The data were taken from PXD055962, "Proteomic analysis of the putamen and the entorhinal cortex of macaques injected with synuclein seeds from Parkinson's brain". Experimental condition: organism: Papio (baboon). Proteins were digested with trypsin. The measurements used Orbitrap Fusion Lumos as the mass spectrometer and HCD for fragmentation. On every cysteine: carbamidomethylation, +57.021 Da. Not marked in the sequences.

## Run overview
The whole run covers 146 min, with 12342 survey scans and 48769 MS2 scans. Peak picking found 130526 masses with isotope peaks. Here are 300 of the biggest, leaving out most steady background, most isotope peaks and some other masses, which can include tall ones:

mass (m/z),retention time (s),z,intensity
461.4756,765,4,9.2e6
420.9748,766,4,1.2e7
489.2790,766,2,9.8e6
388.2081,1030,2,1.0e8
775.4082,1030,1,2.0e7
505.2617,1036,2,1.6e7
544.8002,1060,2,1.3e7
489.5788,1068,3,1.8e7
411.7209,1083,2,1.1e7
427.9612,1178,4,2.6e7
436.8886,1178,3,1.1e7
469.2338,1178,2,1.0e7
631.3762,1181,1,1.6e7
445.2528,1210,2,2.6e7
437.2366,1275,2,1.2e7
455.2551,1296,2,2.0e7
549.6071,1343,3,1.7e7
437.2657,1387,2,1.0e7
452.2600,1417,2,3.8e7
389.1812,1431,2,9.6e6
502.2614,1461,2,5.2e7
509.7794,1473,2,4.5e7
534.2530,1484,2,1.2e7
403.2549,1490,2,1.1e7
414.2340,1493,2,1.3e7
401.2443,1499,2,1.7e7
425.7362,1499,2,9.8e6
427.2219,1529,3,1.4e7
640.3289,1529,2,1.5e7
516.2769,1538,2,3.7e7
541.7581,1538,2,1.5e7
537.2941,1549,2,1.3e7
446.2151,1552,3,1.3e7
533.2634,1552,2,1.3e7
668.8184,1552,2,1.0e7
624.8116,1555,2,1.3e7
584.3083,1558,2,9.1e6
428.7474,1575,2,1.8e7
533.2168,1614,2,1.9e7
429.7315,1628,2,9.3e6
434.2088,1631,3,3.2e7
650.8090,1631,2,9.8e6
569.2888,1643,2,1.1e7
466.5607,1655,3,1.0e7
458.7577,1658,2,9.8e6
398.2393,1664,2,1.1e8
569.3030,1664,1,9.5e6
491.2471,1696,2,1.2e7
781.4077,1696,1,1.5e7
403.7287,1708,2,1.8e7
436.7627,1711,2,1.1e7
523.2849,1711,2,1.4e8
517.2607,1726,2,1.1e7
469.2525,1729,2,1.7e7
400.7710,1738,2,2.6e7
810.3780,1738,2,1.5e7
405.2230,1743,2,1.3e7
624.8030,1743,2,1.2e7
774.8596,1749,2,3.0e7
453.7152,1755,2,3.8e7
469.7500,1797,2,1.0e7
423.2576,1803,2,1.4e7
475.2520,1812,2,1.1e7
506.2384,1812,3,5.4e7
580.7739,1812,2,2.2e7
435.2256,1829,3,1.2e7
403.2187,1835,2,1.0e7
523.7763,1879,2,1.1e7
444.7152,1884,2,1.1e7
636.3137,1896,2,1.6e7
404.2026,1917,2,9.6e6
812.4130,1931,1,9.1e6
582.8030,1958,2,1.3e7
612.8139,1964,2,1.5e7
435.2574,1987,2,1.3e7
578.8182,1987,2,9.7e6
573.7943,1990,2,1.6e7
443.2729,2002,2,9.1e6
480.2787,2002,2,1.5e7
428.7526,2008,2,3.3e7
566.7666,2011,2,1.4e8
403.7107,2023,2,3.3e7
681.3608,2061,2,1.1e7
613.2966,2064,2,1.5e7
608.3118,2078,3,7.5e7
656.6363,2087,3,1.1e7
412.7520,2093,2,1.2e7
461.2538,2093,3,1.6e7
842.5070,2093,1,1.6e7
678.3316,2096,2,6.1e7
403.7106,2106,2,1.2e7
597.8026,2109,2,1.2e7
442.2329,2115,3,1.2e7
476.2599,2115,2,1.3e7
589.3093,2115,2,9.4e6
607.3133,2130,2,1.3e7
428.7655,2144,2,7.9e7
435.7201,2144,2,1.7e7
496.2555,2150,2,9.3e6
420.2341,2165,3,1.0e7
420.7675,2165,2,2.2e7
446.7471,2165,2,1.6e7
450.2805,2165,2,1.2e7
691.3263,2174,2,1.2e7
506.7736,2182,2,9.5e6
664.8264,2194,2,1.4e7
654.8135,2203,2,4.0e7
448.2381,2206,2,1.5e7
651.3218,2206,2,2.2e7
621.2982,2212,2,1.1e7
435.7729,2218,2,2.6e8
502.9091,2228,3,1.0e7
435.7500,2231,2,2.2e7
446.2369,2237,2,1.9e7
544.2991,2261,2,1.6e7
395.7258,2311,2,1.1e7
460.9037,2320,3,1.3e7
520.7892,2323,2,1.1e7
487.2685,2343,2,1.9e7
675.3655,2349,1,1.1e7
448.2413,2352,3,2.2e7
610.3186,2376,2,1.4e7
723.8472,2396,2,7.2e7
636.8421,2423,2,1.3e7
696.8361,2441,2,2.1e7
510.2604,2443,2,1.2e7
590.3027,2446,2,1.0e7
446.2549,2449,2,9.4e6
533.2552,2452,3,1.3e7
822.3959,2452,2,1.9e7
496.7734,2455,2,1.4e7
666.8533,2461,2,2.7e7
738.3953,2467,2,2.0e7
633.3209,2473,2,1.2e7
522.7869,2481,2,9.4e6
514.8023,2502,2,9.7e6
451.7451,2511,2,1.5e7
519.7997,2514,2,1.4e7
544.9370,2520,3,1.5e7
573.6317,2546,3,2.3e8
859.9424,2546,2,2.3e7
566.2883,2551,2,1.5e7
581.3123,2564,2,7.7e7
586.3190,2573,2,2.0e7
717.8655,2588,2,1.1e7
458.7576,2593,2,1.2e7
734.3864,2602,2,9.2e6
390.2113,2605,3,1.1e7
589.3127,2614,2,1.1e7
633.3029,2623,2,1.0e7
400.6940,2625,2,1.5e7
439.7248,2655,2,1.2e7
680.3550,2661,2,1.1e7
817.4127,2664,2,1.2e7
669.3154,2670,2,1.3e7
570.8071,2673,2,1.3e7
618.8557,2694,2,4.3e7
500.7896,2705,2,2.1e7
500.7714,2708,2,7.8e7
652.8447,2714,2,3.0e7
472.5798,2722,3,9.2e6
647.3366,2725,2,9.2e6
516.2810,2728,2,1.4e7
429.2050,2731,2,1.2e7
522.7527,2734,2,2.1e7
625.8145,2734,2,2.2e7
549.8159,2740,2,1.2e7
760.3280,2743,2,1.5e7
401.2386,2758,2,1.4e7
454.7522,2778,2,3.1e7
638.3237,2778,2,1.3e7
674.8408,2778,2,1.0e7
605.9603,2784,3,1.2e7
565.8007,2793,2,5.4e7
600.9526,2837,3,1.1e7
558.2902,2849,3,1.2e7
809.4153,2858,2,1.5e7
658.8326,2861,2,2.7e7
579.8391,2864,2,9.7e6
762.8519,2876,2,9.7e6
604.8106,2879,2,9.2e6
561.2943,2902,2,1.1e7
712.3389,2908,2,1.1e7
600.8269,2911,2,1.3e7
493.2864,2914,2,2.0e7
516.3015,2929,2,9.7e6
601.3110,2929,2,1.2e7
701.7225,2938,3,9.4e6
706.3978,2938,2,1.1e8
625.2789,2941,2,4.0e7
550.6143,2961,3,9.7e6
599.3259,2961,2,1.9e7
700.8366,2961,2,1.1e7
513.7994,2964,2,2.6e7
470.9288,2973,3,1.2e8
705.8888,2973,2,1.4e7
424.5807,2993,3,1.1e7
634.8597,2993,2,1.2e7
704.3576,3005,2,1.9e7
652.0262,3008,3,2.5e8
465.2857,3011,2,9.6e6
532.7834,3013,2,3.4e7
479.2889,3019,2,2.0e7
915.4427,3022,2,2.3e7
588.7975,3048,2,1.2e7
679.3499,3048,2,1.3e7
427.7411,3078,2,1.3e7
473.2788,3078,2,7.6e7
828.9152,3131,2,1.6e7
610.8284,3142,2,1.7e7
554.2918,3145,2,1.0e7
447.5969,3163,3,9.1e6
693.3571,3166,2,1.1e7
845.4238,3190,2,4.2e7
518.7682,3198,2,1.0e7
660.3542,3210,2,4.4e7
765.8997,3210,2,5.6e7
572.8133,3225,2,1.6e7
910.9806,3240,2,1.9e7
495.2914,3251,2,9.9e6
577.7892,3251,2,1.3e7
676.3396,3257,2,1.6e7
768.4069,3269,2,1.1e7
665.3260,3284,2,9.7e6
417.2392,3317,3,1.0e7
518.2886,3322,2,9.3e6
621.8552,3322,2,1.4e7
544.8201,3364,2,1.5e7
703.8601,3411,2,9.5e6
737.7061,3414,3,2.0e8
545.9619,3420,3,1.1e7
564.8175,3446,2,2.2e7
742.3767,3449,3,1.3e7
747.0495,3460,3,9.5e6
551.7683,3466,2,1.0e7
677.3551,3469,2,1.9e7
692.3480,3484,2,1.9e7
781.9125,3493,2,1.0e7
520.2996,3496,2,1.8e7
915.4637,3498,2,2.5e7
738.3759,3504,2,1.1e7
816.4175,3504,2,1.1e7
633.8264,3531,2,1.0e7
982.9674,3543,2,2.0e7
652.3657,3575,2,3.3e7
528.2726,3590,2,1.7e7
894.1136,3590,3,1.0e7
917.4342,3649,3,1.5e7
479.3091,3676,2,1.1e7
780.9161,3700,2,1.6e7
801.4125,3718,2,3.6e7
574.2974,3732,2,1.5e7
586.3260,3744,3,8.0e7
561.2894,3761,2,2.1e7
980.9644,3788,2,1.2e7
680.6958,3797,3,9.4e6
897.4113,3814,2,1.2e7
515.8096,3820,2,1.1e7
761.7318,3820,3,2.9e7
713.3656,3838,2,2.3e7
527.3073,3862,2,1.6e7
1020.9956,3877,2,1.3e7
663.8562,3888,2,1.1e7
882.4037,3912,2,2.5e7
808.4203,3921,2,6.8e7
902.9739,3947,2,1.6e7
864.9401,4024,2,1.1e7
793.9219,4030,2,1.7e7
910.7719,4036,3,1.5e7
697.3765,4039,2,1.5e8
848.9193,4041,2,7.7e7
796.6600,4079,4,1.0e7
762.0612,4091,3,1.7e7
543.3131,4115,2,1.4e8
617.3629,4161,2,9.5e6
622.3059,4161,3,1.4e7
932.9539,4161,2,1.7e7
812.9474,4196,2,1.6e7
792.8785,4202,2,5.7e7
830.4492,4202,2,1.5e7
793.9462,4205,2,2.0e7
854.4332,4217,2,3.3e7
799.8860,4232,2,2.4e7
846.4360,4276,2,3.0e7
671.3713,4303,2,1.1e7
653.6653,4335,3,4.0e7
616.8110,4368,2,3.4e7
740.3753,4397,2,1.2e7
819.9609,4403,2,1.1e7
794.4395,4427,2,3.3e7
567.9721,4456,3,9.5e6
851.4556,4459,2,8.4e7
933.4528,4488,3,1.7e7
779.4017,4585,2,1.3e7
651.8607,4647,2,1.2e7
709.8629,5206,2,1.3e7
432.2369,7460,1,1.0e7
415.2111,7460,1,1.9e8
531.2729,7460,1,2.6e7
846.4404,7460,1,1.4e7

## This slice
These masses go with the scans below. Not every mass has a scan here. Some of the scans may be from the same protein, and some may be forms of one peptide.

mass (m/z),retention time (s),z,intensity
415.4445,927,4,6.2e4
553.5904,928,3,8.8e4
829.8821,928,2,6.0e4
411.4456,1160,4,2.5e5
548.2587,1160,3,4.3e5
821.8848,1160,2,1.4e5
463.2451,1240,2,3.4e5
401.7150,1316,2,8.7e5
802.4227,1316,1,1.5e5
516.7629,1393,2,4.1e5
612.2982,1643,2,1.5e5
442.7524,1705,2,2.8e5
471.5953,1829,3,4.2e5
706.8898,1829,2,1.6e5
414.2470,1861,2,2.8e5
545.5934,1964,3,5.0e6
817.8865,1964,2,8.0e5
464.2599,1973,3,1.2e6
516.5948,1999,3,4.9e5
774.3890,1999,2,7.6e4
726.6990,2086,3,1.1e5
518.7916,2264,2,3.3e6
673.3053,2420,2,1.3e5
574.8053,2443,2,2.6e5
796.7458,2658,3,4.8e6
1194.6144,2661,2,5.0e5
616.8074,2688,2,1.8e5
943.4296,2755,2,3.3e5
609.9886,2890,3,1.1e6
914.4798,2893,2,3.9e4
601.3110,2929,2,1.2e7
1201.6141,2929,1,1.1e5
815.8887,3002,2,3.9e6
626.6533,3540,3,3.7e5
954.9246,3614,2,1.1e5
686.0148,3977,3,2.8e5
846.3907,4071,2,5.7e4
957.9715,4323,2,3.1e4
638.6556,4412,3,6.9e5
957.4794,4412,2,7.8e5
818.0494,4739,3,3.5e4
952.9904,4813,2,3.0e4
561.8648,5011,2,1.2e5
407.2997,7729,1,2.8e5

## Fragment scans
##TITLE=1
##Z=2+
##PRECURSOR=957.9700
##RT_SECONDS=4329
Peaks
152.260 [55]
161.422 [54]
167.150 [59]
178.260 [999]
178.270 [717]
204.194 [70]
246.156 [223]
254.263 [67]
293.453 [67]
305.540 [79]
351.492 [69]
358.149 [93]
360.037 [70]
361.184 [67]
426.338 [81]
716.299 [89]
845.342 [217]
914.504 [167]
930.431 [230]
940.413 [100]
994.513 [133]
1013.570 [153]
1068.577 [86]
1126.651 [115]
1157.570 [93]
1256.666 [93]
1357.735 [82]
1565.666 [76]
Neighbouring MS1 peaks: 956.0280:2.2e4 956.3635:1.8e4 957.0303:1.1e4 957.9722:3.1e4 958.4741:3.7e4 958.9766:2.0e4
Explained peaks: 246.156: y(2); 361.184: y(3); 914.504: y(9); 1013.570: y(10); 1126.651: y(11)
Best candidate: NEEDATELVALAQAVN[+0.9840]AR
Probability: 90%

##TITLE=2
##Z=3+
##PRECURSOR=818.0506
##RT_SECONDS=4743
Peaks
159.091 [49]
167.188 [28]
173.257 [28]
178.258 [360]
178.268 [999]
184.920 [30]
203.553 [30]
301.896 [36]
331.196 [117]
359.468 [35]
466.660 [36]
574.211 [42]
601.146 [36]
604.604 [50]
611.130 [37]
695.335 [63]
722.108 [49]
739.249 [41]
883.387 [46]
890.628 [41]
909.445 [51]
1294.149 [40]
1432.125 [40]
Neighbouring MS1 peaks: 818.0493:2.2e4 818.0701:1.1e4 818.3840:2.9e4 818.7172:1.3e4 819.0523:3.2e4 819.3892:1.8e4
Explained peaks: 331.196: y(3); 909.445: y(9); 883.387: b(7); 159.091: imm W
Best candidate: QWQPDVEWAQQFGGAVMYPSK
Probability: 50%
Runners-up: none of these (50%)

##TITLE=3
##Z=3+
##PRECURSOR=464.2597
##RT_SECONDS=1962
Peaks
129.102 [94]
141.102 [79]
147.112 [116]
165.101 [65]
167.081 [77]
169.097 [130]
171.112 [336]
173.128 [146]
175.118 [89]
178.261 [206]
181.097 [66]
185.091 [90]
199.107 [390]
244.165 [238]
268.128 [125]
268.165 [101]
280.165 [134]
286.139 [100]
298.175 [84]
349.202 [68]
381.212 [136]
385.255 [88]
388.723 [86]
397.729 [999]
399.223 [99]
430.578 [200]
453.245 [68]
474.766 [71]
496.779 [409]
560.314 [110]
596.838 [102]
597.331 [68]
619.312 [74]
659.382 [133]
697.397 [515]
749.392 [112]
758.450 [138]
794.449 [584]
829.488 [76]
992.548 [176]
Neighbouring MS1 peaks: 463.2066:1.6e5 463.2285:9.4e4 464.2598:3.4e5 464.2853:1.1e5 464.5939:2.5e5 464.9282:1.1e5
Explained peaks: 147.112: y(1); 244.165: y(2); 697.397: y(6); 349.202: y(6)^2; 794.449: y(7); 397.729: y(7)^2; 992.548: y(9); 496.779: y(9)^2; 596.838: y(11)^2; 430.578: y(12)^3; 199.107: b(2); 286.139: b(3); 399.223: b(4); 129.102: y(1)-H2O; 388.723: y(7)-H2O^2; 181.097: b(2)-H2O; 268.128: b(3)-H2O; 381.212: b(4)-H2O; 171.112: a(2); 141.102: int PA-CO; 167.081: int PS-H2O; 169.097: int PA; 185.091: int PS; 280.165: int PSL-H2O; 298.175: int PSL
Best candidate: TPSLPTPPAREPK
Probability: 99%

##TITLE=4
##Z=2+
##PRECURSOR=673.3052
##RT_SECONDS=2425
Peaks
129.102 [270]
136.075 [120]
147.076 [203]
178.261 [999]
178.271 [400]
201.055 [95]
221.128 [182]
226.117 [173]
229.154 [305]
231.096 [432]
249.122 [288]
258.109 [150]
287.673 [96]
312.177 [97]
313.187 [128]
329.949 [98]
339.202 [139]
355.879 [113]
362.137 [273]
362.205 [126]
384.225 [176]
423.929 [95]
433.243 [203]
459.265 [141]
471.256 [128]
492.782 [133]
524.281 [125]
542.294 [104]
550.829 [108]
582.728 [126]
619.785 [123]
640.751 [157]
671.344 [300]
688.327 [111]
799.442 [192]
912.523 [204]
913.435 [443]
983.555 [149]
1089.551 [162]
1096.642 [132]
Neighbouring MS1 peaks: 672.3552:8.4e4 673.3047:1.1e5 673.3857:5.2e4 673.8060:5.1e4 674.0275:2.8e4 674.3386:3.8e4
Explained peaks: 147.076: y(1); 688.327: y(6); 913.435: y(9); 231.096: b(2); 362.137: b(3); 258.109: y(2)-NH3; 226.117: int APG; 313.187: int AIQ; 339.202: int PGAI; 524.281: int PGAIQG
Best candidate: TEMAPGAIQGDQQ
Probability: 90%

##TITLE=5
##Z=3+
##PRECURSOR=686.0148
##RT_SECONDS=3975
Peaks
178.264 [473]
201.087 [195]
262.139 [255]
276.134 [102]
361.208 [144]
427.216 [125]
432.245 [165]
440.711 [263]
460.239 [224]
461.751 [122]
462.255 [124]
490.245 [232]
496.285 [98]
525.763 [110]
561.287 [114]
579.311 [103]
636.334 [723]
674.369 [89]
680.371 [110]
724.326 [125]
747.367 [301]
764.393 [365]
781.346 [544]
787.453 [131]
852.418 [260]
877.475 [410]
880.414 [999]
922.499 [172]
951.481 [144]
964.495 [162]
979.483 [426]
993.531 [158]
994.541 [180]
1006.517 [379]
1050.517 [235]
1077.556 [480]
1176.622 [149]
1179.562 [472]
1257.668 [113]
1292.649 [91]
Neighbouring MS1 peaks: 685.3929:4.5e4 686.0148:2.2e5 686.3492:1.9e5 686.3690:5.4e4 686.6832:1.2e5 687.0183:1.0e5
Explained peaks: 262.139: y(2); 361.208: y(3); 432.245: y(4); 579.311: y(5); 636.334: y(6); 764.393: y(7); 877.475: y(8); 1006.517: y(9); 1077.556: y(10); 1176.622: y(11); 724.326: b(6); 781.346: b(7); 880.414: b(8); 440.711: b(8)^2; 979.483: b(9); 490.245: b(9)^2; 1050.517: b(10); 525.763: b(10)^2; 1179.562: b(11); 1292.649: b(12); 747.367: y(7)-NH3; 852.418: a(8); 201.087: int AE; 276.134: int GFA
Best candidate: DRPPEEGVVAELQGFAVDK
Probability: 99%

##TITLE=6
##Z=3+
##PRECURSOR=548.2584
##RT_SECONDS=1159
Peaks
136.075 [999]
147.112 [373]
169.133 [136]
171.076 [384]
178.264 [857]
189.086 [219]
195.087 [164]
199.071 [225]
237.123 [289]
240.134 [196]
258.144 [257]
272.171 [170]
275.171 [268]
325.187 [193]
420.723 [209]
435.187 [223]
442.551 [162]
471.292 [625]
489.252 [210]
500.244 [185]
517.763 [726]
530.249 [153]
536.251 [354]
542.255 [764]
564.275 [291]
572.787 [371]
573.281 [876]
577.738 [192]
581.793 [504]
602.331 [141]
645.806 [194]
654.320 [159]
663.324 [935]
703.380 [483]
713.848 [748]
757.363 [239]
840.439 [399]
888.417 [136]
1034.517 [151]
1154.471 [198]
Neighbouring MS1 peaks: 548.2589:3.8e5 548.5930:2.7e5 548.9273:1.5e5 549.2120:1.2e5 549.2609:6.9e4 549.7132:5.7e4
Explained peaks: 147.112: y(1); 275.171: y(2); 471.292: y(4); 602.331: y(5); 703.380: y(6); 840.439: y(7); 420.723: y(7)^2; 489.252: y(8)^2; 1034.517: y(9); 517.763: y(9)^2; 581.793: y(10)^2; 663.324: y(11)^2; 442.551: y(11)^3; 713.848: y(12)^2; 757.363: y(13)^2; 258.144: y(2)-NH3; 572.787: y(10)-H2O^2; 573.281: y(10)-NH3^2; 654.320: y(11)-H2O^2; 199.071: b(2)-H2O; 1154.471: b(10)-H2O; 577.738: b(10)-H2O^2; 189.086: a(2); 542.255: precursor-H2O^3; 195.087: int GH; 325.187: int PVQ; 136.075: imm Y
Best candidate: ESTYQGHHTMPVQK
Probability: 99%

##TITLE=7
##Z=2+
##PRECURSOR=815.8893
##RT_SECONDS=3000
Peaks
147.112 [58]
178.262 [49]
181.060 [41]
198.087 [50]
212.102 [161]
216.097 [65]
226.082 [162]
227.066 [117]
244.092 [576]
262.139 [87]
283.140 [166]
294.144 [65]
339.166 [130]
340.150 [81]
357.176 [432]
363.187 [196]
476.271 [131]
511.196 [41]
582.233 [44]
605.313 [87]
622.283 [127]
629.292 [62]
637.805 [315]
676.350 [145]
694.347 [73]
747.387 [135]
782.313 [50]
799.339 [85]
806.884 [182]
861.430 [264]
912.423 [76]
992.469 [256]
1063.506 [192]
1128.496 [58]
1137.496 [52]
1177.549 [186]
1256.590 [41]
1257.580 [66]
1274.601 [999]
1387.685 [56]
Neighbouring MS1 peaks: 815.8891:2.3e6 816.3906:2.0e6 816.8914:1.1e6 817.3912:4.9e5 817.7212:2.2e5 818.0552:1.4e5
Explained peaks: 147.112: y(1); 262.139: y(2); 363.187: y(3); 476.271: y(4); 605.313: y(5); 676.350: y(6); 747.387: y(7); 861.430: y(8); 992.469: y(9); 1063.506: y(10); 1177.549: y(11); 1274.601: y(12); 637.805: y(12)^2; 1387.685: y(13); 694.347: y(13)^2; 244.092: b(2); 357.176: b(3); 1256.590: y(12)-H2O; 1257.580: y(12)-NH3; 629.292: y(12)-NH3^2; 226.082: b(2)-H2O; 227.066: b(2)-NH3; 339.166: b(3)-H2O; 340.150: b(3)-NH3; 622.283: b(6)-NH3; 1137.496: b(11)-H2O; 216.097: a(2); 806.884: precursor-H2O^2; 212.102: int PN; 283.140: int PNA
Best candidate: QDLPNAMNAAEITDK
Probability: 99%

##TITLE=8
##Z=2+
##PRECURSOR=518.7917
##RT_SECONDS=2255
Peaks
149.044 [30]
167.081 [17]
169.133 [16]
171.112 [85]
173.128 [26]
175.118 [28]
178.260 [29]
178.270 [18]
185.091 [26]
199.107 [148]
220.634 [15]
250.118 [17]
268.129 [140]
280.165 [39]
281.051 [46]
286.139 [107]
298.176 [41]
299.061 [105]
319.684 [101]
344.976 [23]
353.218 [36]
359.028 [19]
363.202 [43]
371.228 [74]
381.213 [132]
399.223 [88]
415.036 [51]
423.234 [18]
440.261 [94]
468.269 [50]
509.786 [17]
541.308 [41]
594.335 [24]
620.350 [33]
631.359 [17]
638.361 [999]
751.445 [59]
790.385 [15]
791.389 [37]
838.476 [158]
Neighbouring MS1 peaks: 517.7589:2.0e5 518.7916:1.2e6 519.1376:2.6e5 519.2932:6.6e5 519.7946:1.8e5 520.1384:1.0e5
Against scan 3, the neutral mass is about 354.19 Da lighter. Recurring here: that scan's b(2), b(3) and b(4). Moved by the same mass, divided by the ion's charge: that scan's y(7) to 440.261 (y(4) here), y(9) to 638.361 (y(6) here), y(9)^2 to 319.684 (y(6)^2 here).
Explained peaks: 175.118: y(1); 440.261: y(4); 541.308: y(5); 638.361: y(6); 319.684: y(6)^2; 751.445: y(7); 838.476: y(8); 468.269: y(9)^2; 199.107: b(2); 286.139: b(3); 399.223: b(4); 423.234: y(4)-NH3; 620.350: y(6)-H2O; 268.129: b(3)-H2O; 381.213: b(4)-H2O; 171.112: a(2); 371.228: a(4); 509.786: precursor-H2O^2; 167.081: int PS-H2O; 185.091: int PS; 280.165: int PSL-H2O; 298.176: int PSL
Best candidate: TPSLPTPPAR
Probability: 99%

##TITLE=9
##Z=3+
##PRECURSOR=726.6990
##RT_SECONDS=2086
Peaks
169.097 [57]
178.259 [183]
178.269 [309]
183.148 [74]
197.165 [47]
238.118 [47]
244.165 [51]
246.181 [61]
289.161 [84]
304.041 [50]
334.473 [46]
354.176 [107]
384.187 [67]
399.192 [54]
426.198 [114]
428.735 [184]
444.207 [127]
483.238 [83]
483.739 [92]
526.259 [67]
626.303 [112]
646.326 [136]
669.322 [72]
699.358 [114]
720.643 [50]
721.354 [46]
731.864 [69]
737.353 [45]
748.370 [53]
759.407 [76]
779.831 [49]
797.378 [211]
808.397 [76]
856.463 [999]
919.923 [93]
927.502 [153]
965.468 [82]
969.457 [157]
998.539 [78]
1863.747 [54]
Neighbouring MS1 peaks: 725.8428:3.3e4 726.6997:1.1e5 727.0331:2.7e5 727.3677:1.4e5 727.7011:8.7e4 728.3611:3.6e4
Explained peaks: 646.326: y(6); 759.407: y(7); 856.463: y(8); 428.735: y(8)^2; 927.502: y(9); 998.539: y(10); 444.207: b(5); 669.322: b(7); 797.378: b(8); 965.468: b(10); 426.198: b(5)-H2O; 169.097: int AP; 354.176: int PQQ; 384.187: int SAPQ; 526.259: int PASQAA
Best candidate: SPTSAPQQPASQAAPLTQGQGR
Probability: 90%

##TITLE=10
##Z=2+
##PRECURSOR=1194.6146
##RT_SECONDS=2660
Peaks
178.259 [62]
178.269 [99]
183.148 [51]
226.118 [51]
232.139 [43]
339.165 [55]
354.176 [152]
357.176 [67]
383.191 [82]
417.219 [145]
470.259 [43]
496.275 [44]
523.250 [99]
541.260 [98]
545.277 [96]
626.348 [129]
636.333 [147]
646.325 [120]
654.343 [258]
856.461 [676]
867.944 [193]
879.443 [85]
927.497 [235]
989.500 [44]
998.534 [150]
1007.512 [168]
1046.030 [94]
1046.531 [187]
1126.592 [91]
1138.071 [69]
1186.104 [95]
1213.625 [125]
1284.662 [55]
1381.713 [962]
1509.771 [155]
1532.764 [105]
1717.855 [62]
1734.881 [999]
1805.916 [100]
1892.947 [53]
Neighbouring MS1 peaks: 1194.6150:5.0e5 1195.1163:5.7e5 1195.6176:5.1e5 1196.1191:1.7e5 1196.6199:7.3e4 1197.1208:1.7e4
Relative to scan 9, the neutral mass is about 210.14 Da heavier. Recurring here: scan 9's y(6), y(8), y(9) and y(10). Moved by the same mass: scan 9's b(5) to 654.343 (b(7) here), b(8) to 1007.512 (b(10) here).
Explained peaks: 232.139: y(2); 417.219: y(4); 545.277: y(5); 646.325: y(6); 856.461: y(8); 927.497: y(9); 998.534: y(10); 1126.592: y(11); 1213.625: y(12); 1284.662: y(13); 1381.713: y(14); 1509.771: y(15); 1734.881: y(17); 867.944: y(17)^2; 1805.916: y(18); 1892.947: y(19); 1046.030: y(21)^2; 1138.071: y(23)^2; 496.275: b(5); 654.343: b(7); 1007.512: b(10); 1532.764: b(16); 1717.855: y(17)-NH3; 636.333: b(7)-H2O; 989.500: b(10)-H2O; 183.148: a(2); 626.348: a(7); 1186.104: precursor-NH3^2; 226.118: int PQ; 354.176: int PQQ; 357.176: int PTSA; 383.191: int PSPT; 541.260: int PSPTSA; 1046.531: y(21)^2+i
Best candidate: LPSPTSAPQQPASQAAPLTQGQGR
Probability: 99%

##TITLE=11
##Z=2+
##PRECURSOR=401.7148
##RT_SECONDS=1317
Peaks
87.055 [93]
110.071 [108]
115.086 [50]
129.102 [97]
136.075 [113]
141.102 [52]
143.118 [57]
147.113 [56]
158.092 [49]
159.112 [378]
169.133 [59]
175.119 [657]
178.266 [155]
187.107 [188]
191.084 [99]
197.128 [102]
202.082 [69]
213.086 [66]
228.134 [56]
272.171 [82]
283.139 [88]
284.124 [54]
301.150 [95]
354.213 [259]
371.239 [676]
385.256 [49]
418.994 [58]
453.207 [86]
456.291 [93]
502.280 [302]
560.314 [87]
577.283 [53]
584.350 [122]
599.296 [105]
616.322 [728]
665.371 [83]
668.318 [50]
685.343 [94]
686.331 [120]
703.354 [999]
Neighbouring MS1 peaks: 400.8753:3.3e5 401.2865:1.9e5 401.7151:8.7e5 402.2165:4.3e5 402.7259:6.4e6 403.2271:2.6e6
Explained peaks: 175.119: y(1); 272.171: y(2); 385.256: y(3); 456.291: y(4); 584.350: y(5); 158.092: y(1)-NH3; 283.139: b(3)-CH4SO; 191.084: a(2)
Best candidate: M[+15.9949]AQALPR
Probability: 99%

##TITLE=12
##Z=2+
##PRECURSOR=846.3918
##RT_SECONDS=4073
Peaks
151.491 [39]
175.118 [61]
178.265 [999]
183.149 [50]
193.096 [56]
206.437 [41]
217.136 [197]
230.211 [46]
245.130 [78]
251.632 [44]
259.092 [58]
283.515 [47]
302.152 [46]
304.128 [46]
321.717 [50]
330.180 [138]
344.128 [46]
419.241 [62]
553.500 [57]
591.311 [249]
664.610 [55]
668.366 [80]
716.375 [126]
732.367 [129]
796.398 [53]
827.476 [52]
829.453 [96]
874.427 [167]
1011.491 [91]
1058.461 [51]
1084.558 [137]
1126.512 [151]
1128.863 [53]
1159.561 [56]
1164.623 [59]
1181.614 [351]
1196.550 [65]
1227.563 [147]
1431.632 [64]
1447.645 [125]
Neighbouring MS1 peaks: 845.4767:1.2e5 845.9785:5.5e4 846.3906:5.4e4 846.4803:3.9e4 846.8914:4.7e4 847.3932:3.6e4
Explained peaks: 175.118: y(1); 419.241: y(3); 796.398: y(6); 1011.491: y(8); 1126.512: y(9); 1227.563: y(10); 1447.645: y(12); 245.130: b(2); 302.152: b(3); 217.136: a(2)
Best candidate: MLGYTDSQFTELMR
Probability: 99%

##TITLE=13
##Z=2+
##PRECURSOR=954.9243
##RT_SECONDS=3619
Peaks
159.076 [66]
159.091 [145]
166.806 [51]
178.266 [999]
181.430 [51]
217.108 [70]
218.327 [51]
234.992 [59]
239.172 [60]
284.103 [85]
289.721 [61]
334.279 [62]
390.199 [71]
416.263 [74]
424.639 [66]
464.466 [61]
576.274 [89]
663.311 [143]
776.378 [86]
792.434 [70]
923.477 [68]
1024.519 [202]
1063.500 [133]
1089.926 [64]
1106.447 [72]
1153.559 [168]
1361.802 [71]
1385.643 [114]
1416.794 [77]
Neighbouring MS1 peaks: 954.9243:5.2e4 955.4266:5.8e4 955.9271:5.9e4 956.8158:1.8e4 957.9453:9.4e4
Explained peaks: 416.263: y(3); 792.434: y(6); 923.477: y(7); 1024.519: y(8); 1153.559: y(9); 1385.643: y(11); 159.076: b(2)
Best candidate: SAYDSTMETMNYVQIR
Probability: 90%
Probably co-isolated: WNTDNTLGTEISWENK/2 at m/z 954.44, with 390.199: y(3); 576.274: y(4); 663.311: y(5); 1063.500: y(9)

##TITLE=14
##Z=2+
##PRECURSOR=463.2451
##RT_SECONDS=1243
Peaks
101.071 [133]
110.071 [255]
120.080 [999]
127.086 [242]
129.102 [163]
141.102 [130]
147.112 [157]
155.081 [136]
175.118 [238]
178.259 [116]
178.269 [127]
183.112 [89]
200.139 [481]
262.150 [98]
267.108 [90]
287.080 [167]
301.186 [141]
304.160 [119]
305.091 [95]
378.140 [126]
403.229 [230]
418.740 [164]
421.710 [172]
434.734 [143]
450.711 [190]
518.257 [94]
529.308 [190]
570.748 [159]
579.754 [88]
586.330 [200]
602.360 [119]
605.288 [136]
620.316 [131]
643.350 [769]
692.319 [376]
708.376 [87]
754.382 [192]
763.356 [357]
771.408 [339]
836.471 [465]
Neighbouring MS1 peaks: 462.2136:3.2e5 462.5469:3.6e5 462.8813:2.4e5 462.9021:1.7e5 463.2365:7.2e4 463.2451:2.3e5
Explained peaks: 175.118: y(1); 262.150: y(2); 529.308: y(5); 586.330: y(6); 643.350: y(7); 771.408: y(8); 434.734: y(9)^2; 155.081: b(2); 754.382: y(8)-NH3; 127.086: a(2); 101.071: imm Q
Best candidate: GPQGGPGLSR
Probability: 99%
Probably co-isolated: NIEEHASSDVER/3 at m/z 462.55, with 304.160: y(2); 403.229: y(3); 518.257: y(4); 605.288: y(5); 692.319: y(6); 763.356: y(7)

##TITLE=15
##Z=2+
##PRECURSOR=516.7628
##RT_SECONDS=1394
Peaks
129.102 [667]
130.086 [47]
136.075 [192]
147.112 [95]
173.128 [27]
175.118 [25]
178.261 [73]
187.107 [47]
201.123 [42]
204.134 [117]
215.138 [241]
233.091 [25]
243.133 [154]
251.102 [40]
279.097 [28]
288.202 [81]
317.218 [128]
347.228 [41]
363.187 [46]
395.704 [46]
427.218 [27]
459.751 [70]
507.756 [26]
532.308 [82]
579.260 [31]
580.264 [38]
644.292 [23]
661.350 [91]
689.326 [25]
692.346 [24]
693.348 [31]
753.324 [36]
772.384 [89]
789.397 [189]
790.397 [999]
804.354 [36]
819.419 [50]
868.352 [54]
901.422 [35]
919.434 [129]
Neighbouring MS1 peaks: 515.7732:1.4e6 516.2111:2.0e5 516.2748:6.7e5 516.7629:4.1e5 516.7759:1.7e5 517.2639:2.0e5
Explained peaks: 147.112: y(1); 347.228: y(3); 532.308: y(5); 661.350: y(6); 790.397: y(7); 395.704: y(7)^2; 919.434: y(8); 243.133: b(2); 129.102: y(1)-H2O; 130.086: y(1)-NH3; 772.384: y(7)-H2O; 901.422: y(8)-H2O; 215.138: a(2); 507.756: precursor-H2O^2; 173.128: int SL-CO; 201.123: int SL
Best candidate: LEEEGQSLK
Probability: 99%

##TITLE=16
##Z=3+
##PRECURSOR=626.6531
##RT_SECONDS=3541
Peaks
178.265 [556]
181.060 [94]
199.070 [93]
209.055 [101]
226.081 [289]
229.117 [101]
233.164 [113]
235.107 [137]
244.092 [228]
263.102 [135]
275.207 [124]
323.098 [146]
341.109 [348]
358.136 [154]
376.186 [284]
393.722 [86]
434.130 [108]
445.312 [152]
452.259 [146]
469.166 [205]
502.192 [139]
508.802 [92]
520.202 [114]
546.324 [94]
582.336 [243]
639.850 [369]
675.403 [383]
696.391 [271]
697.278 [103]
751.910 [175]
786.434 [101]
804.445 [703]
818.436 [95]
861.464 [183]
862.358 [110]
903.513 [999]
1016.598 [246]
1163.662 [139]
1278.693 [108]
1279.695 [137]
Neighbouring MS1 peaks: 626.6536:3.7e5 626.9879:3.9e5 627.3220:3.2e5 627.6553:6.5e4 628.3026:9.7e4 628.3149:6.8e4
Explained peaks: 275.207: y(2); 445.312: y(4); 675.403: y(6); 804.445: y(7); 903.513: y(8); 452.259: y(8)^2; 1016.598: y(9); 508.802: y(9)^2; 1163.662: y(10); 582.336: y(10)^2; 1278.693: y(11); 639.850: y(11)^2; 696.391: y(12)^2; 244.092: b(2); 862.358: b(7); 786.434: y(7)-H2O; 393.722: y(7)-H2O^2; 751.910: y(13)-NH3^2; 226.081: b(2)-H2O; 341.109: b(3)-H2O; 469.166: b(4)-H2O; 697.278: b(6)-H2O; 229.117: int LD; 235.107: int DF-CO; 263.102: int DF; 358.136: int NDQ; 376.186: int LDF; 1279.695: y(11)+i
Best candidate: ENDQLDFIVETEGLKK
Probability: 99%

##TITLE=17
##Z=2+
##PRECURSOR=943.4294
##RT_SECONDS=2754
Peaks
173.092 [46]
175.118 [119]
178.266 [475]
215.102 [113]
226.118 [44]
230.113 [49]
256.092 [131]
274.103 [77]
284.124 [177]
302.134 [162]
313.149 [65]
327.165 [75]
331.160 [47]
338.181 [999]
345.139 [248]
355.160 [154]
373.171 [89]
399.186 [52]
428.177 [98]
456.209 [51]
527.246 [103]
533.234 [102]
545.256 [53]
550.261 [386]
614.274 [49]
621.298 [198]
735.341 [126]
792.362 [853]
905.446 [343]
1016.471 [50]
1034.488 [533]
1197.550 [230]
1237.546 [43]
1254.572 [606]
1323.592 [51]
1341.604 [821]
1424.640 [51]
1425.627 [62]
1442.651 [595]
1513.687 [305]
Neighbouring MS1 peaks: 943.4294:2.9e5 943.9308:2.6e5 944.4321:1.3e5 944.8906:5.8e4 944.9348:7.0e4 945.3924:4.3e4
Explained peaks: 175.118: y(1); 338.181: y(2); 550.261: y(4); 621.298: y(5); 735.341: y(6); 792.362: y(7); 905.446: y(8); 1034.488: y(9); 1197.550: y(10); 1254.572: y(11); 1341.604: y(12); 1442.651: y(13); 1513.687: y(14); 215.102: b(2); 302.134: b(3); 373.171: b(4); 545.256: b(6); 533.234: y(4)-NH3; 1016.471: y(9)-H2O; 1237.546: y(11)-NH3; 1323.592: y(12)-H2O; 1424.640: y(13)-H2O; 1425.627: y(13)-NH3; 284.124: b(3)-H2O; 355.160: b(4)-H2O; 527.246: b(6)-H2O; 614.274: b(7)-H2O; 173.092: int AT; 230.113: int SAA; 256.092: int DSA-H2O; 274.103: int DSA; 331.160: int SAAT; 345.139: int DSAA
Best candidate: VDSAATSGYEIGNAPDYR
Probability: 99%

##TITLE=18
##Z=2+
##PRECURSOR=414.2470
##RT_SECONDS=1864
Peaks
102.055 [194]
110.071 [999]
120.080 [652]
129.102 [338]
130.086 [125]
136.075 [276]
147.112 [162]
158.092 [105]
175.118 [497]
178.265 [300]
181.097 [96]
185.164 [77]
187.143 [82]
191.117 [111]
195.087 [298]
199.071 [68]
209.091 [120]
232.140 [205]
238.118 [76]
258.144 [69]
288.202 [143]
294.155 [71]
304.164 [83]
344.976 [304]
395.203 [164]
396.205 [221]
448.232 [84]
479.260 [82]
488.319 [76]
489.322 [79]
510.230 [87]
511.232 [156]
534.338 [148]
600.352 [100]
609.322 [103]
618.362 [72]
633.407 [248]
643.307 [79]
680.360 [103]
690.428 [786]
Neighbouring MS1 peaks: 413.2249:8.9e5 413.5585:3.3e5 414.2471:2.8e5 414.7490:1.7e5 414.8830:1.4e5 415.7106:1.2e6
Explained peaks: 175.118: y(1); 534.338: y(4); 633.407: y(5); 690.428: y(6); 195.087: b(2); 294.155: b(3); 158.092: y(1)-NH3; 304.164: int GVF; 110.071: imm H; 120.080: imm F
Best candidate: HGVFLVR
Probability: 98%

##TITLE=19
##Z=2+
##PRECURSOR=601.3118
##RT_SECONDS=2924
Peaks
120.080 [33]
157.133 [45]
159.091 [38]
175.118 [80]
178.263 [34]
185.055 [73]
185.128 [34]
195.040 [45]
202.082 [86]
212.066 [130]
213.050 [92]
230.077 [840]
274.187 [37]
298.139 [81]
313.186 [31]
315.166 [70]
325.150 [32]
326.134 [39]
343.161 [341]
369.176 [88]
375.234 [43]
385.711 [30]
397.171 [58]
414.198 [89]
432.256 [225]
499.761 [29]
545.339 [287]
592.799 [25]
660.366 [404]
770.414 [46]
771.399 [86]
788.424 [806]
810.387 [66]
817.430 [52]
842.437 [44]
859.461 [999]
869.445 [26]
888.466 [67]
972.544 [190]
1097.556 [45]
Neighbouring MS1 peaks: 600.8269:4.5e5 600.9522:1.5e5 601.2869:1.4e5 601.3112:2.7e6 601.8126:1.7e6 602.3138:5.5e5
Explained peaks: 175.118: y(1); 274.187: y(2); 375.234: y(3); 432.256: y(4); 545.339: y(5); 660.366: y(6); 788.424: y(7); 859.461: y(8); 972.544: y(9); 230.077: b(2); 343.161: b(3); 414.198: b(4); 770.414: y(7)-H2O; 771.399: y(7)-NH3; 385.711: y(7)-H2O^2; 842.437: y(8)-NH3; 212.066: b(2)-H2O; 213.050: b(2)-NH3; 325.150: b(3)-H2O; 326.134: b(3)-NH3; 397.171: b(4)-NH3; 202.082: a(2); 315.166: a(3); 592.799: precursor-NH3^2; 157.133: int LA-CO; 185.128: int LA; 313.186: int LAQ
Best candidate: DNLAQDLGTVR
Probability: 99%

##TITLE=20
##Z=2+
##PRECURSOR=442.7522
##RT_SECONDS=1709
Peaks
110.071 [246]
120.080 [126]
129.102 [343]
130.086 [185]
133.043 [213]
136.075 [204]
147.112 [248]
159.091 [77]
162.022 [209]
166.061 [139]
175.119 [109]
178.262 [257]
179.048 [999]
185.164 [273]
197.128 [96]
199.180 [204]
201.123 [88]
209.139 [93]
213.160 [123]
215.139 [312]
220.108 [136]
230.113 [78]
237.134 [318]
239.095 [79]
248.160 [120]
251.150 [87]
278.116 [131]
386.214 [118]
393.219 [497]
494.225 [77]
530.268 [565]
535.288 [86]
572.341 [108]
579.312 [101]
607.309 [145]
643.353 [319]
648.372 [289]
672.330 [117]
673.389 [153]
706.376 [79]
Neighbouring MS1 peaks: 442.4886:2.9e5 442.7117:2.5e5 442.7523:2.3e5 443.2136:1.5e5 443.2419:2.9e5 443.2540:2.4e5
Explained peaks: 147.112: y(1); 248.160: y(2); 535.288: y(4); 648.372: y(5); 393.219: y(6)^2; 237.134: b(2); 129.102: y(1)-H2O; 130.086: y(1)-NH3; 209.139: a(2); 110.071: imm H; 159.091: imm W
Best candidate: VHLTWTK
Probability: 99%

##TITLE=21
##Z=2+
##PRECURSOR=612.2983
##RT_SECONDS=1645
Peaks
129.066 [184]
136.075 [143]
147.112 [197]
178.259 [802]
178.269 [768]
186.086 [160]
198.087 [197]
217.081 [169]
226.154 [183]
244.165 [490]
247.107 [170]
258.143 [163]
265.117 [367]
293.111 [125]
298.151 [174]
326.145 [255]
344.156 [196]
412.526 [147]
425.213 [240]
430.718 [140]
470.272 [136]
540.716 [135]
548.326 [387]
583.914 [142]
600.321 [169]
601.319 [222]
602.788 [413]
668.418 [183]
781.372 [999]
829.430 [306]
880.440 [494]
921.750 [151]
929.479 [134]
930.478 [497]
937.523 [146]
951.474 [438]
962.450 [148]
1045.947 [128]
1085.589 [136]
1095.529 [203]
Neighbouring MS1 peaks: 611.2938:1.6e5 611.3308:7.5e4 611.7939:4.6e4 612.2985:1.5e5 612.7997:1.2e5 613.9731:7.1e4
Explained peaks: 147.112: y(1); 244.165: y(2); 781.372: y(7); 880.440: y(8); 951.474: y(9); 1095.529: y(11); 129.066: b(2); 186.086: b(3); 344.156: b(5); 226.154: y(2)-H2O; 326.145: b(5)-H2O; 425.213: b(6)-H2O; 258.143: int SAV; 136.075: imm Y
Best candidate: GAGSAVSTDAYPK
Probability: 99%

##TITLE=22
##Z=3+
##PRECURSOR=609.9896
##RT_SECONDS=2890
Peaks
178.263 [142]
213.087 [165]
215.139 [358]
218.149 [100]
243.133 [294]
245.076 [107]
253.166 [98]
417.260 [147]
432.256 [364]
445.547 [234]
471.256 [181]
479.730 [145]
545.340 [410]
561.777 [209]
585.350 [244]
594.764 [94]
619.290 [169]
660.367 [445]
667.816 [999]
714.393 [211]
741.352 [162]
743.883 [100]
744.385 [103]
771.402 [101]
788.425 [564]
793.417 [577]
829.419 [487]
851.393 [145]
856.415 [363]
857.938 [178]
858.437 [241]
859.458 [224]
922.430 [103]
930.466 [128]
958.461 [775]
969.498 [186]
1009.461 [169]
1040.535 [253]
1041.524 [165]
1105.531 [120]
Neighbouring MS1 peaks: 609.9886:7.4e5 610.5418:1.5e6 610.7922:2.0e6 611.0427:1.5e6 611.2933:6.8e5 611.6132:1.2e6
Against scan 19, the neutral mass is about 626.34 Da heavier. Shared peaks include that scan's y(4), y(5), y(6), y(7) and y(8). Moved by the same mass: scan 19's b(2) to 856.415 (b(7) here), b(3) to 969.498 (b(8) here), b(4) to 1040.535 (b(9) here).
Explained peaks: 432.256: y(4); 545.340: y(5); 660.367: y(6); 788.425: y(7); 859.458: y(8); 743.883: y(13)^2; 793.417: y(14)^2; 857.938: y(15)^2; 243.133: b(2); 856.415: b(7); 969.498: b(8); 1040.535: b(9); 771.402: y(7)-NH3; 215.139: a(2); 744.385: y(13)^2+i; 858.437: y(15)^2+i
Best candidate: LEVERDNLAQDLGTVR
Probability: 99%
Probably co-isolated: LRFPAEDEFPDLSAHNNHMAK/4 at m/z 610.54, with 218.149: y(2); 417.260: b(3); 585.350: b(5); 714.393: b(6); 829.419: b(7); 851.393: y(7); 922.430: y(8); 958.461: b(8); 1009.461: y(9); 1105.531: b(9)

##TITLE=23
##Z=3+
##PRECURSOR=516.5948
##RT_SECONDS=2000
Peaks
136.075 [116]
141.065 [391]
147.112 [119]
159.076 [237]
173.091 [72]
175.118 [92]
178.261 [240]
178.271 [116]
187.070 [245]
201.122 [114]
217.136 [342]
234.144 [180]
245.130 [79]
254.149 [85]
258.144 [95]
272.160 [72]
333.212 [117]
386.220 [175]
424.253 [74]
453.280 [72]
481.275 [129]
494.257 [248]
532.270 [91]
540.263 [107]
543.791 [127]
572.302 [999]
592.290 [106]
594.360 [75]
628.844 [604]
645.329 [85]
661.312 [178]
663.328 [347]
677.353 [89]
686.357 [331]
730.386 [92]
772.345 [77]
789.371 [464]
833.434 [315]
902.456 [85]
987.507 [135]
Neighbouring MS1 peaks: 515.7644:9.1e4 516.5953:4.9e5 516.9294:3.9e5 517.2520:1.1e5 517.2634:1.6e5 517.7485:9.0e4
Explained peaks: 175.118: y(1); 532.270: y(4); 661.312: y(5); 789.371: y(6); 902.456: y(7); 772.345: y(6)-NH3; 481.275: b(4)-H2O
Best candidate: ELQKM[+15.9949]LQEDELR
Probability: 90%

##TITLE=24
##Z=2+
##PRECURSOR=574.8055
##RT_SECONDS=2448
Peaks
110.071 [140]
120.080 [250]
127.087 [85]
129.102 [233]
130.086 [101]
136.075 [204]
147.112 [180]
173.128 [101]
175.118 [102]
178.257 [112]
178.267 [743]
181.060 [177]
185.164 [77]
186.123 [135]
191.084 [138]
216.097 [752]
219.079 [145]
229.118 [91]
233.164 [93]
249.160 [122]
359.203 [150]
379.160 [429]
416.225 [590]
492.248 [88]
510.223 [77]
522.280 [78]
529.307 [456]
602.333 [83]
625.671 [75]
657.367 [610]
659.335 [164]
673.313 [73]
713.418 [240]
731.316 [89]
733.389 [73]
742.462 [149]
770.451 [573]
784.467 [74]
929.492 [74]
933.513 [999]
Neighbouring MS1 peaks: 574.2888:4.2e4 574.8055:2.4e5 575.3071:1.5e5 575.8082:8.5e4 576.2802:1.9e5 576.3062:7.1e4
Explained peaks: 175.118: y(1); 359.203: y(3); 416.225: y(4); 529.307: y(5); 657.367: y(6); 770.451: y(7); 933.513: y(8); 216.097: b(2); 379.160: b(3); 492.248: b(4); 733.389: b(6); 522.280: y(9)-H2O^2; 136.075: imm Y
Best candidate: SQYLQLGPSR
Probability: 99%

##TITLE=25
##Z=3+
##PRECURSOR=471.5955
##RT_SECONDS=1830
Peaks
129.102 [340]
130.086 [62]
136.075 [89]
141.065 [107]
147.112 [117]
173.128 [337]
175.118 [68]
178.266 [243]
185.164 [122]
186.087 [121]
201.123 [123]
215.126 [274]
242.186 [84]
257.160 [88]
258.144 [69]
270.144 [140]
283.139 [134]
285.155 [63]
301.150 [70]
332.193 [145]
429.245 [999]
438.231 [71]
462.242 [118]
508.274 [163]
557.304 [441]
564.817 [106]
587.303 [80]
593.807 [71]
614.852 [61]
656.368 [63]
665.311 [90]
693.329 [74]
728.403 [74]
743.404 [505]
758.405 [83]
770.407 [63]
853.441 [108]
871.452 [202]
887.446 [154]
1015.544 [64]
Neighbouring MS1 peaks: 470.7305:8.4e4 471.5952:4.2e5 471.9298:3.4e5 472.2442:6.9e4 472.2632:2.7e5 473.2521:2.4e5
Explained peaks: 147.112: y(1); 332.193: y(3); 429.245: y(4); 215.126: y(4)^2; 758.405: y(7); 887.446: y(8); 1015.544: y(9); 508.274: y(9)^2; 564.817: y(10)^2; 186.087: b(3); 285.155: b(4); 770.407: b(8); 871.452: b(9); 129.102: y(1)-H2O; 130.086: y(1)-NH3; 257.160: y(2)-H2O; 258.144: y(2)-NH3; 853.441: b(9)-H2O; 242.186: int LK; 283.139: int PGQ
Best candidate: GGAVLKEDTLPGQK
Probability: 99%

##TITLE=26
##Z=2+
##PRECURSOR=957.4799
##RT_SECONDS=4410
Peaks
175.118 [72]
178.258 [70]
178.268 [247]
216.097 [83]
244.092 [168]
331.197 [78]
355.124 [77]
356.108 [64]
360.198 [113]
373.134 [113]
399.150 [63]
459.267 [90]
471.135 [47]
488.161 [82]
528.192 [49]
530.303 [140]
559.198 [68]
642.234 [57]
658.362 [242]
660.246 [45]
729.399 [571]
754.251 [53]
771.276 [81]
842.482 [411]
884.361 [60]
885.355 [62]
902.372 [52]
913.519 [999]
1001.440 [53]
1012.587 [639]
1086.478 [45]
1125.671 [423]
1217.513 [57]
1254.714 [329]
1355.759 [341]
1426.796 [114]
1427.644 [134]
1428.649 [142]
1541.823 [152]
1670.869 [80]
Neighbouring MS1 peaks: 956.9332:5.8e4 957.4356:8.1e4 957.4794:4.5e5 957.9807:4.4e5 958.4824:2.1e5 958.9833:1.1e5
Relative to scan 1, the neutral mass is about 0.98 Da lighter. Moved by the same mass: that scan's y(3) to 360.198, y(9) to 913.519, y(10) to 1012.587, y(11) to 1125.671.
Explained peaks: 175.118: y(1); 360.198: y(3); 459.267: y(4); 530.303: y(5); 658.362: y(6); 729.399: y(7); 842.482: y(8); 913.519: y(9); 1012.587: y(10); 1125.671: y(11); 1254.714: y(12); 1355.759: y(13); 1426.796: y(14); 1541.823: y(15); 1670.869: y(16); 244.092: b(2); 373.134: b(3); 488.161: b(4); 559.198: b(5); 660.246: b(6); 902.372: b(8); 1001.440: b(9); 355.124: b(3)-H2O; 356.108: b(3)-NH3; 471.135: b(4)-NH3; 642.234: b(6)-H2O; 771.276: b(7)-H2O; 884.361: b(8)-H2O; 216.097: a(2)
Best candidate: NEEDATELVALAQAVNAR
Probability: 99%

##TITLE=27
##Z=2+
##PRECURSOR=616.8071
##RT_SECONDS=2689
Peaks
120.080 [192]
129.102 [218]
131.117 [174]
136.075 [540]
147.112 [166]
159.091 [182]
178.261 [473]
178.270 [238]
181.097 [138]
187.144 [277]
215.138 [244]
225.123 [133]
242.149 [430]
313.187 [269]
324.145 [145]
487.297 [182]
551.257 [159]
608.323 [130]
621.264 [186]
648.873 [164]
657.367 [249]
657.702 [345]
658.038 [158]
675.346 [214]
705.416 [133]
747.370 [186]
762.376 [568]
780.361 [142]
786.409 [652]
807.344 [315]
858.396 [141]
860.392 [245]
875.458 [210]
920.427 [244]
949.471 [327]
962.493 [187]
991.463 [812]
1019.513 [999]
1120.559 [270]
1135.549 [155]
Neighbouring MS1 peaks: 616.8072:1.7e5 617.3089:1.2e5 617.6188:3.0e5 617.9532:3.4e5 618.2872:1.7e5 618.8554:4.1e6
Explained peaks: 147.112: y(1); 621.264: y(5); 807.344: y(6); 920.427: y(7); 991.463: y(8); 242.149: b(2); 313.187: b(3); 129.102: y(1)-H2O; 551.257: y(9)-H2O^2; 225.123: b(2)-NH3; 159.091: imm W
Best candidate: LQALWNACEK
Probability: 99%
Probably co-isolated: LTGSLSGWTSPK/2 at m/z 617.33, with 215.138: b(2); 675.346: y(6); 762.376: y(7); 875.458: y(8); 962.493: y(9); 1019.513: y(10); 1120.559: y(11)

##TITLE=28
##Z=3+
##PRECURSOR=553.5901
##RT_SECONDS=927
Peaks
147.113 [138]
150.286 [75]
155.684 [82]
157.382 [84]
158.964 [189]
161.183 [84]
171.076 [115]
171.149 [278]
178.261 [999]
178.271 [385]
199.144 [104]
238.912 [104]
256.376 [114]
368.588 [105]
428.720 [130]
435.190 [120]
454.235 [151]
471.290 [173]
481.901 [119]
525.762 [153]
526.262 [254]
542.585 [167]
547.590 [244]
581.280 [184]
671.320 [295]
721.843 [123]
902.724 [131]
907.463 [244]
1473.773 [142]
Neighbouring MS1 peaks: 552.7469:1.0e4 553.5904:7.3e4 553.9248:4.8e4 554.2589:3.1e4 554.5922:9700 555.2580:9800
Relative to scan 6, the neutral mass is about 16.00 Da heavier. The peaks in common include scan 6's y(1) and y(4). Moved by the same mass, divided by the ion's charge: that scan's y(7)^2 to 428.720, y(9)^2 to 525.762, y(11)^2 to 671.320, y(12)^2 to 721.843.
Explained peaks: 147.113: y(1); 471.290: y(4); 428.720: y(7)^2; 525.762: y(9)^2; 671.320: y(11)^2; 721.843: y(12)^2; 581.280: y(10)-NH3^2; 547.590: precursor-H2O^3
Best candidate: ESTYQGHHTM[+15.9949]PVQK
Probability: 90%

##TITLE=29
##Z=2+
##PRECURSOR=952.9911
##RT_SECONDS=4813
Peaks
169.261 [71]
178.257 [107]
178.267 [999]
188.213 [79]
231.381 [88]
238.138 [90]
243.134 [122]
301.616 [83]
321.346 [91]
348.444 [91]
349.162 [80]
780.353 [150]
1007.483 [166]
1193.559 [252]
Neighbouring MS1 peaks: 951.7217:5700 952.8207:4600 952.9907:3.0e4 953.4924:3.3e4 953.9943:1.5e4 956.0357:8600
Explained peaks: 780.353: y(7); 1007.483: y(9); 1193.559: y(10); 243.134: b(2)
Best candidate: ELVTGVLWNLSSCDALK
Probability: 90%

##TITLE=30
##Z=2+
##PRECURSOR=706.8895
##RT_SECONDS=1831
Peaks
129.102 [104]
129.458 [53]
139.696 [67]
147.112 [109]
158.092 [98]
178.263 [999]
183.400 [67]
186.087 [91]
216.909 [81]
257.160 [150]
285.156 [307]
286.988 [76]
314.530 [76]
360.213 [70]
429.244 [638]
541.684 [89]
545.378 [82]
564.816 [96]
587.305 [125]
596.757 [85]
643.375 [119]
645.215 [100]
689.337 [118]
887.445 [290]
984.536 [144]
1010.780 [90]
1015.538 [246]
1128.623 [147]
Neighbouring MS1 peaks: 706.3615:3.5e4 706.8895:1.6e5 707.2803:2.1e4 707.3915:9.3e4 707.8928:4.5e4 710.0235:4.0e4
The same neutral mass as scan 25, at another charge and at about the same time. Recurring here: that scan's b(3), b(4), y(1), y(4), y(8), y(9) and y(10)^2.
Explained peaks: 147.112: y(1); 429.244: y(4); 643.375: y(6); 887.445: y(8); 1015.538: y(9); 1128.623: y(10); 564.816: y(10)^2; 186.087: b(3); 285.156: b(4); 984.536: b(10); 129.102: y(1)-H2O; 257.160: y(2)-H2O; 158.092: a(3)
Best candidate: GGAVLKEDTLPGQK
Probability: 99%

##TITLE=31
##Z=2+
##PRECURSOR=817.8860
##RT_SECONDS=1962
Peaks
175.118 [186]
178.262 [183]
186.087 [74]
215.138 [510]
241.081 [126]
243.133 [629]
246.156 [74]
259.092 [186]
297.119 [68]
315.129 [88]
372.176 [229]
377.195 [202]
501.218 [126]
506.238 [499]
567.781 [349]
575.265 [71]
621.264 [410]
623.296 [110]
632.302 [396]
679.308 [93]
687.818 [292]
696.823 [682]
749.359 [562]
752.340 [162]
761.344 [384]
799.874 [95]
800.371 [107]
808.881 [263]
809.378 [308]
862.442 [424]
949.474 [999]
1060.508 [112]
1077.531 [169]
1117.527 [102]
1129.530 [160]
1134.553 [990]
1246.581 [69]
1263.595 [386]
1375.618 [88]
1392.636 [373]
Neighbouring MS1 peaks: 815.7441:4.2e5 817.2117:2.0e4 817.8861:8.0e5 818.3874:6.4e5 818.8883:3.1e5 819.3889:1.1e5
Compared with scan 15, the neutral mass is about 602.25 Da heavier. Shared peaks include that scan's b(2). Shifted by that mass: scan 15's y(1) to 749.359 (y(6) here), y(3) to 949.474 (y(8) here), y(5) to 1134.553 (y(10) here), y(6) to 1263.595 (y(11) here), y(7) to 1392.636 (y(12) here).
Explained peaks: 175.118: y(1); 246.156: y(2); 377.195: y(3); 506.238: y(4); 621.264: y(5); 749.359: y(6); 862.442: y(7); 949.474: y(8); 1077.531: y(9); 1134.553: y(10); 567.781: y(10)^2; 1263.595: y(11); 632.302: y(11)^2; 1392.636: y(12); 696.823: y(12)^2; 761.344: y(13)^2; 243.133: b(2); 372.176: b(3); 501.218: b(4); 1129.530: b(10); 1060.508: y(9)-NH3; 1117.527: y(10)-NH3; 1246.581: y(11)-NH3; 623.296: y(11)-H2O^2; 1375.618: y(12)-NH3; 687.818: y(12)-H2O^2; 752.340: y(13)-H2O^2; 215.138: a(2); 808.881: precursor-H2O^2; 809.378: precursor-NH3^2; 186.087: int GQ; 241.081: int EE-H2O; 259.092: int EE; 297.119: int EGQ-H2O; 315.129: int EGQ
Best candidate: LEEEGQSLKDEMAR
Probability: 99%

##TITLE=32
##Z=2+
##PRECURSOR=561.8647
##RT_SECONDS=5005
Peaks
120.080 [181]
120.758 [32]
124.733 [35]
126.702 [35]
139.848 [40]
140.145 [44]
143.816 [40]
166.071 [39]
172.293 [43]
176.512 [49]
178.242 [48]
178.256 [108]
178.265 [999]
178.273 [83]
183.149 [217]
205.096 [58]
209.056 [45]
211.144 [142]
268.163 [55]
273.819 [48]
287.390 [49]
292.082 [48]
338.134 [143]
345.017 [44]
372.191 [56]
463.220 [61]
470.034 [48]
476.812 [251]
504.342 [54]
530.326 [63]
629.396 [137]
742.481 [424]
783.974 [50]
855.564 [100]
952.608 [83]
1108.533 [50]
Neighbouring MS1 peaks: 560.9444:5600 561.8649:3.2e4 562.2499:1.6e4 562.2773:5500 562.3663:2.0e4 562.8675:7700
Explained peaks: 530.326: y(4); 629.396: y(5); 742.481: y(6); 855.564: y(7); 952.608: y(8); 476.812: y(8)^2; 268.163: b(3)
Best candidate: GLPILVELLR
Probability: 99%

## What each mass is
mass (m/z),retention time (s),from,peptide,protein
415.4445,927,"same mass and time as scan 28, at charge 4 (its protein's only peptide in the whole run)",ESTYQGHHTM[+15.9949]PVQK,COX3 (rests on one peptide)
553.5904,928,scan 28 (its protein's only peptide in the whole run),ESTYQGHHTM[+15.9949]PVQK,COX3 (rests on one peptide)
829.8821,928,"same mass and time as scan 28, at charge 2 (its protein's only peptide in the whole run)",ESTYQGHHTM[+15.9949]PVQK,COX3 (rests on one peptide)
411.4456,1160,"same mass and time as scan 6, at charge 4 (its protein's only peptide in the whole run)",ESTYQGHHTMPVQK,COX3 (rests on one peptide)
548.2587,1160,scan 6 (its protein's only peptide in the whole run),ESTYQGHHTMPVQK,COX3 (rests on one peptide)
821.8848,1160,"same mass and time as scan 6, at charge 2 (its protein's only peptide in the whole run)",ESTYQGHHTMPVQK,COX3 (rests on one peptide)
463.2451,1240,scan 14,GPQGGPGLSR,PRRT3
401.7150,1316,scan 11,M[+15.9949]AQALPR,SYN1
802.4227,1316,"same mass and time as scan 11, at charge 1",M[+15.9949]AQALPR,SYN1
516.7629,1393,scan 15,LEEEGQSLK,GFAP
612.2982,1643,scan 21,GAGSAVSTDAYPK,SNAP29
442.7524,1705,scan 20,VHLTWTK,SLC12A5
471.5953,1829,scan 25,GGAVLKEDTLPGQK,BSG
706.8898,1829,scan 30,GGAVLKEDTLPGQK,BSG
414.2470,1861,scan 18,HGVFLVR,CRK
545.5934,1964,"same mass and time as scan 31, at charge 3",LEEEGQSLKDEMAR,GFAP
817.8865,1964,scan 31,LEEEGQSLKDEMAR,GFAP
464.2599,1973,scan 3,TPSLPTPPAREPK,MAPT
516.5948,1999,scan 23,ELQKM[+15.9949]LQEDELR,a variant or close relative of ARF3
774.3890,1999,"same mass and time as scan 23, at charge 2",ELQKM[+15.9949]LQEDELR,a variant or close relative of ARF3
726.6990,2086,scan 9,SPTSAPQQPASQAAPLTQGQGR,SYN1
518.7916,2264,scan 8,TPSLPTPPAR,MAPT
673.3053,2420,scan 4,TEMAPGAIQGDQQ,CMTM5
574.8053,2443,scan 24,SQYLQLGPSR,CRTC1
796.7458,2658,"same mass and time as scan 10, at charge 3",LPSPTSAPQQPASQAAPLTQGQGR,SYN1
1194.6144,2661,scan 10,LPSPTSAPQQPASQAAPLTQGQGR,SYN1
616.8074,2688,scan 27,LQALWNACEK,ARHGAP44
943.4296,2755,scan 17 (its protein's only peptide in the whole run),VDSAATSGYEIGNAPDYR,Low molecular weight phosphotyrosine protein phosphatase (A0A2I3MSC9) (rests on one peptide)
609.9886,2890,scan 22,LEVERDNLAQDLGTVR,GFAP
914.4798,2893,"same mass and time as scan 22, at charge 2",LEVERDNLAQDLGTVR,GFAP
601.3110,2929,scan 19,DNLAQDLGTVR,GFAP
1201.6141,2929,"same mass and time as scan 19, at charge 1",DNLAQDLGTVR,GFAP
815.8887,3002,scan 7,QDLPNAMNAAEITDK,ARF3
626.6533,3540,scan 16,ENDQLDFIVETEGLKK,TRIM2
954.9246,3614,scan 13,SAYDSTMETMNYVQIR,ACLY
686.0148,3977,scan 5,DRPPEEGVVAELQGFAVDK,CMTM5
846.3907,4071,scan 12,MLGYTDSQFTELMR,Citrate synthase (A0A2I3LP12)
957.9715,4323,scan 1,NEEDATELVALAQAVN[+0.9840]AR,UBA1
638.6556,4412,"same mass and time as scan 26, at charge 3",NEEDATELVALAQAVNAR,UBA1
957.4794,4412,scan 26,NEEDATELVALAQAVNAR,UBA1
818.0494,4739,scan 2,QWQPDVEWAQQFGGAVMYPSK (uncertain),"NDUFS2, if the peptide is right"
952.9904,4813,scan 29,ELVTGVLWNLSSCDALK,CTNND2
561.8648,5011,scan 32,GLPILVELLR,CTNND2
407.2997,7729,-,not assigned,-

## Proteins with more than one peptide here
- Scans 3 and 8: 2 peptides of Microtubule-associated protein (MAPT, A0A2I3LT85, Papio anubis). These scans cover residues 212-224 of its 441 residues.
- Scans 4 and 5: 2 peptides of CKLF like MARVEL transmembrane domain containing 5 (CMTM5, A0A096NX14, Papio anubis). These scans cover residues 9-27 and 144-156 of its 156 residues.
- Scans 7 and 23: 2 peptides of ADP-ribosylation factor (ARF3, A0A096NFY0, Papio anubis) or of its close relatives.
- Scans 9, 10 and 11: 3 peptides of Synapsin-1 (SYN1, A0A096NAC9, Papio anubis). These scans cover residues 414-420 and 508-531 of its 705 residues.
- Scans 15, 19, 22 and 31: 4 peptides of Glial fibrillary acidic protein (GFAP, A0A2I3MPF3, Papio anubis). These scans cover residues 137-152 and 331-344 of its 472 residues.
- Scans 29 and 32: 2 peptides of Catenin delta 2 (CTNND2, A0A096NEE3, Papio anubis). These scans cover residues 656-672 and 919-928 of its 1251 residues.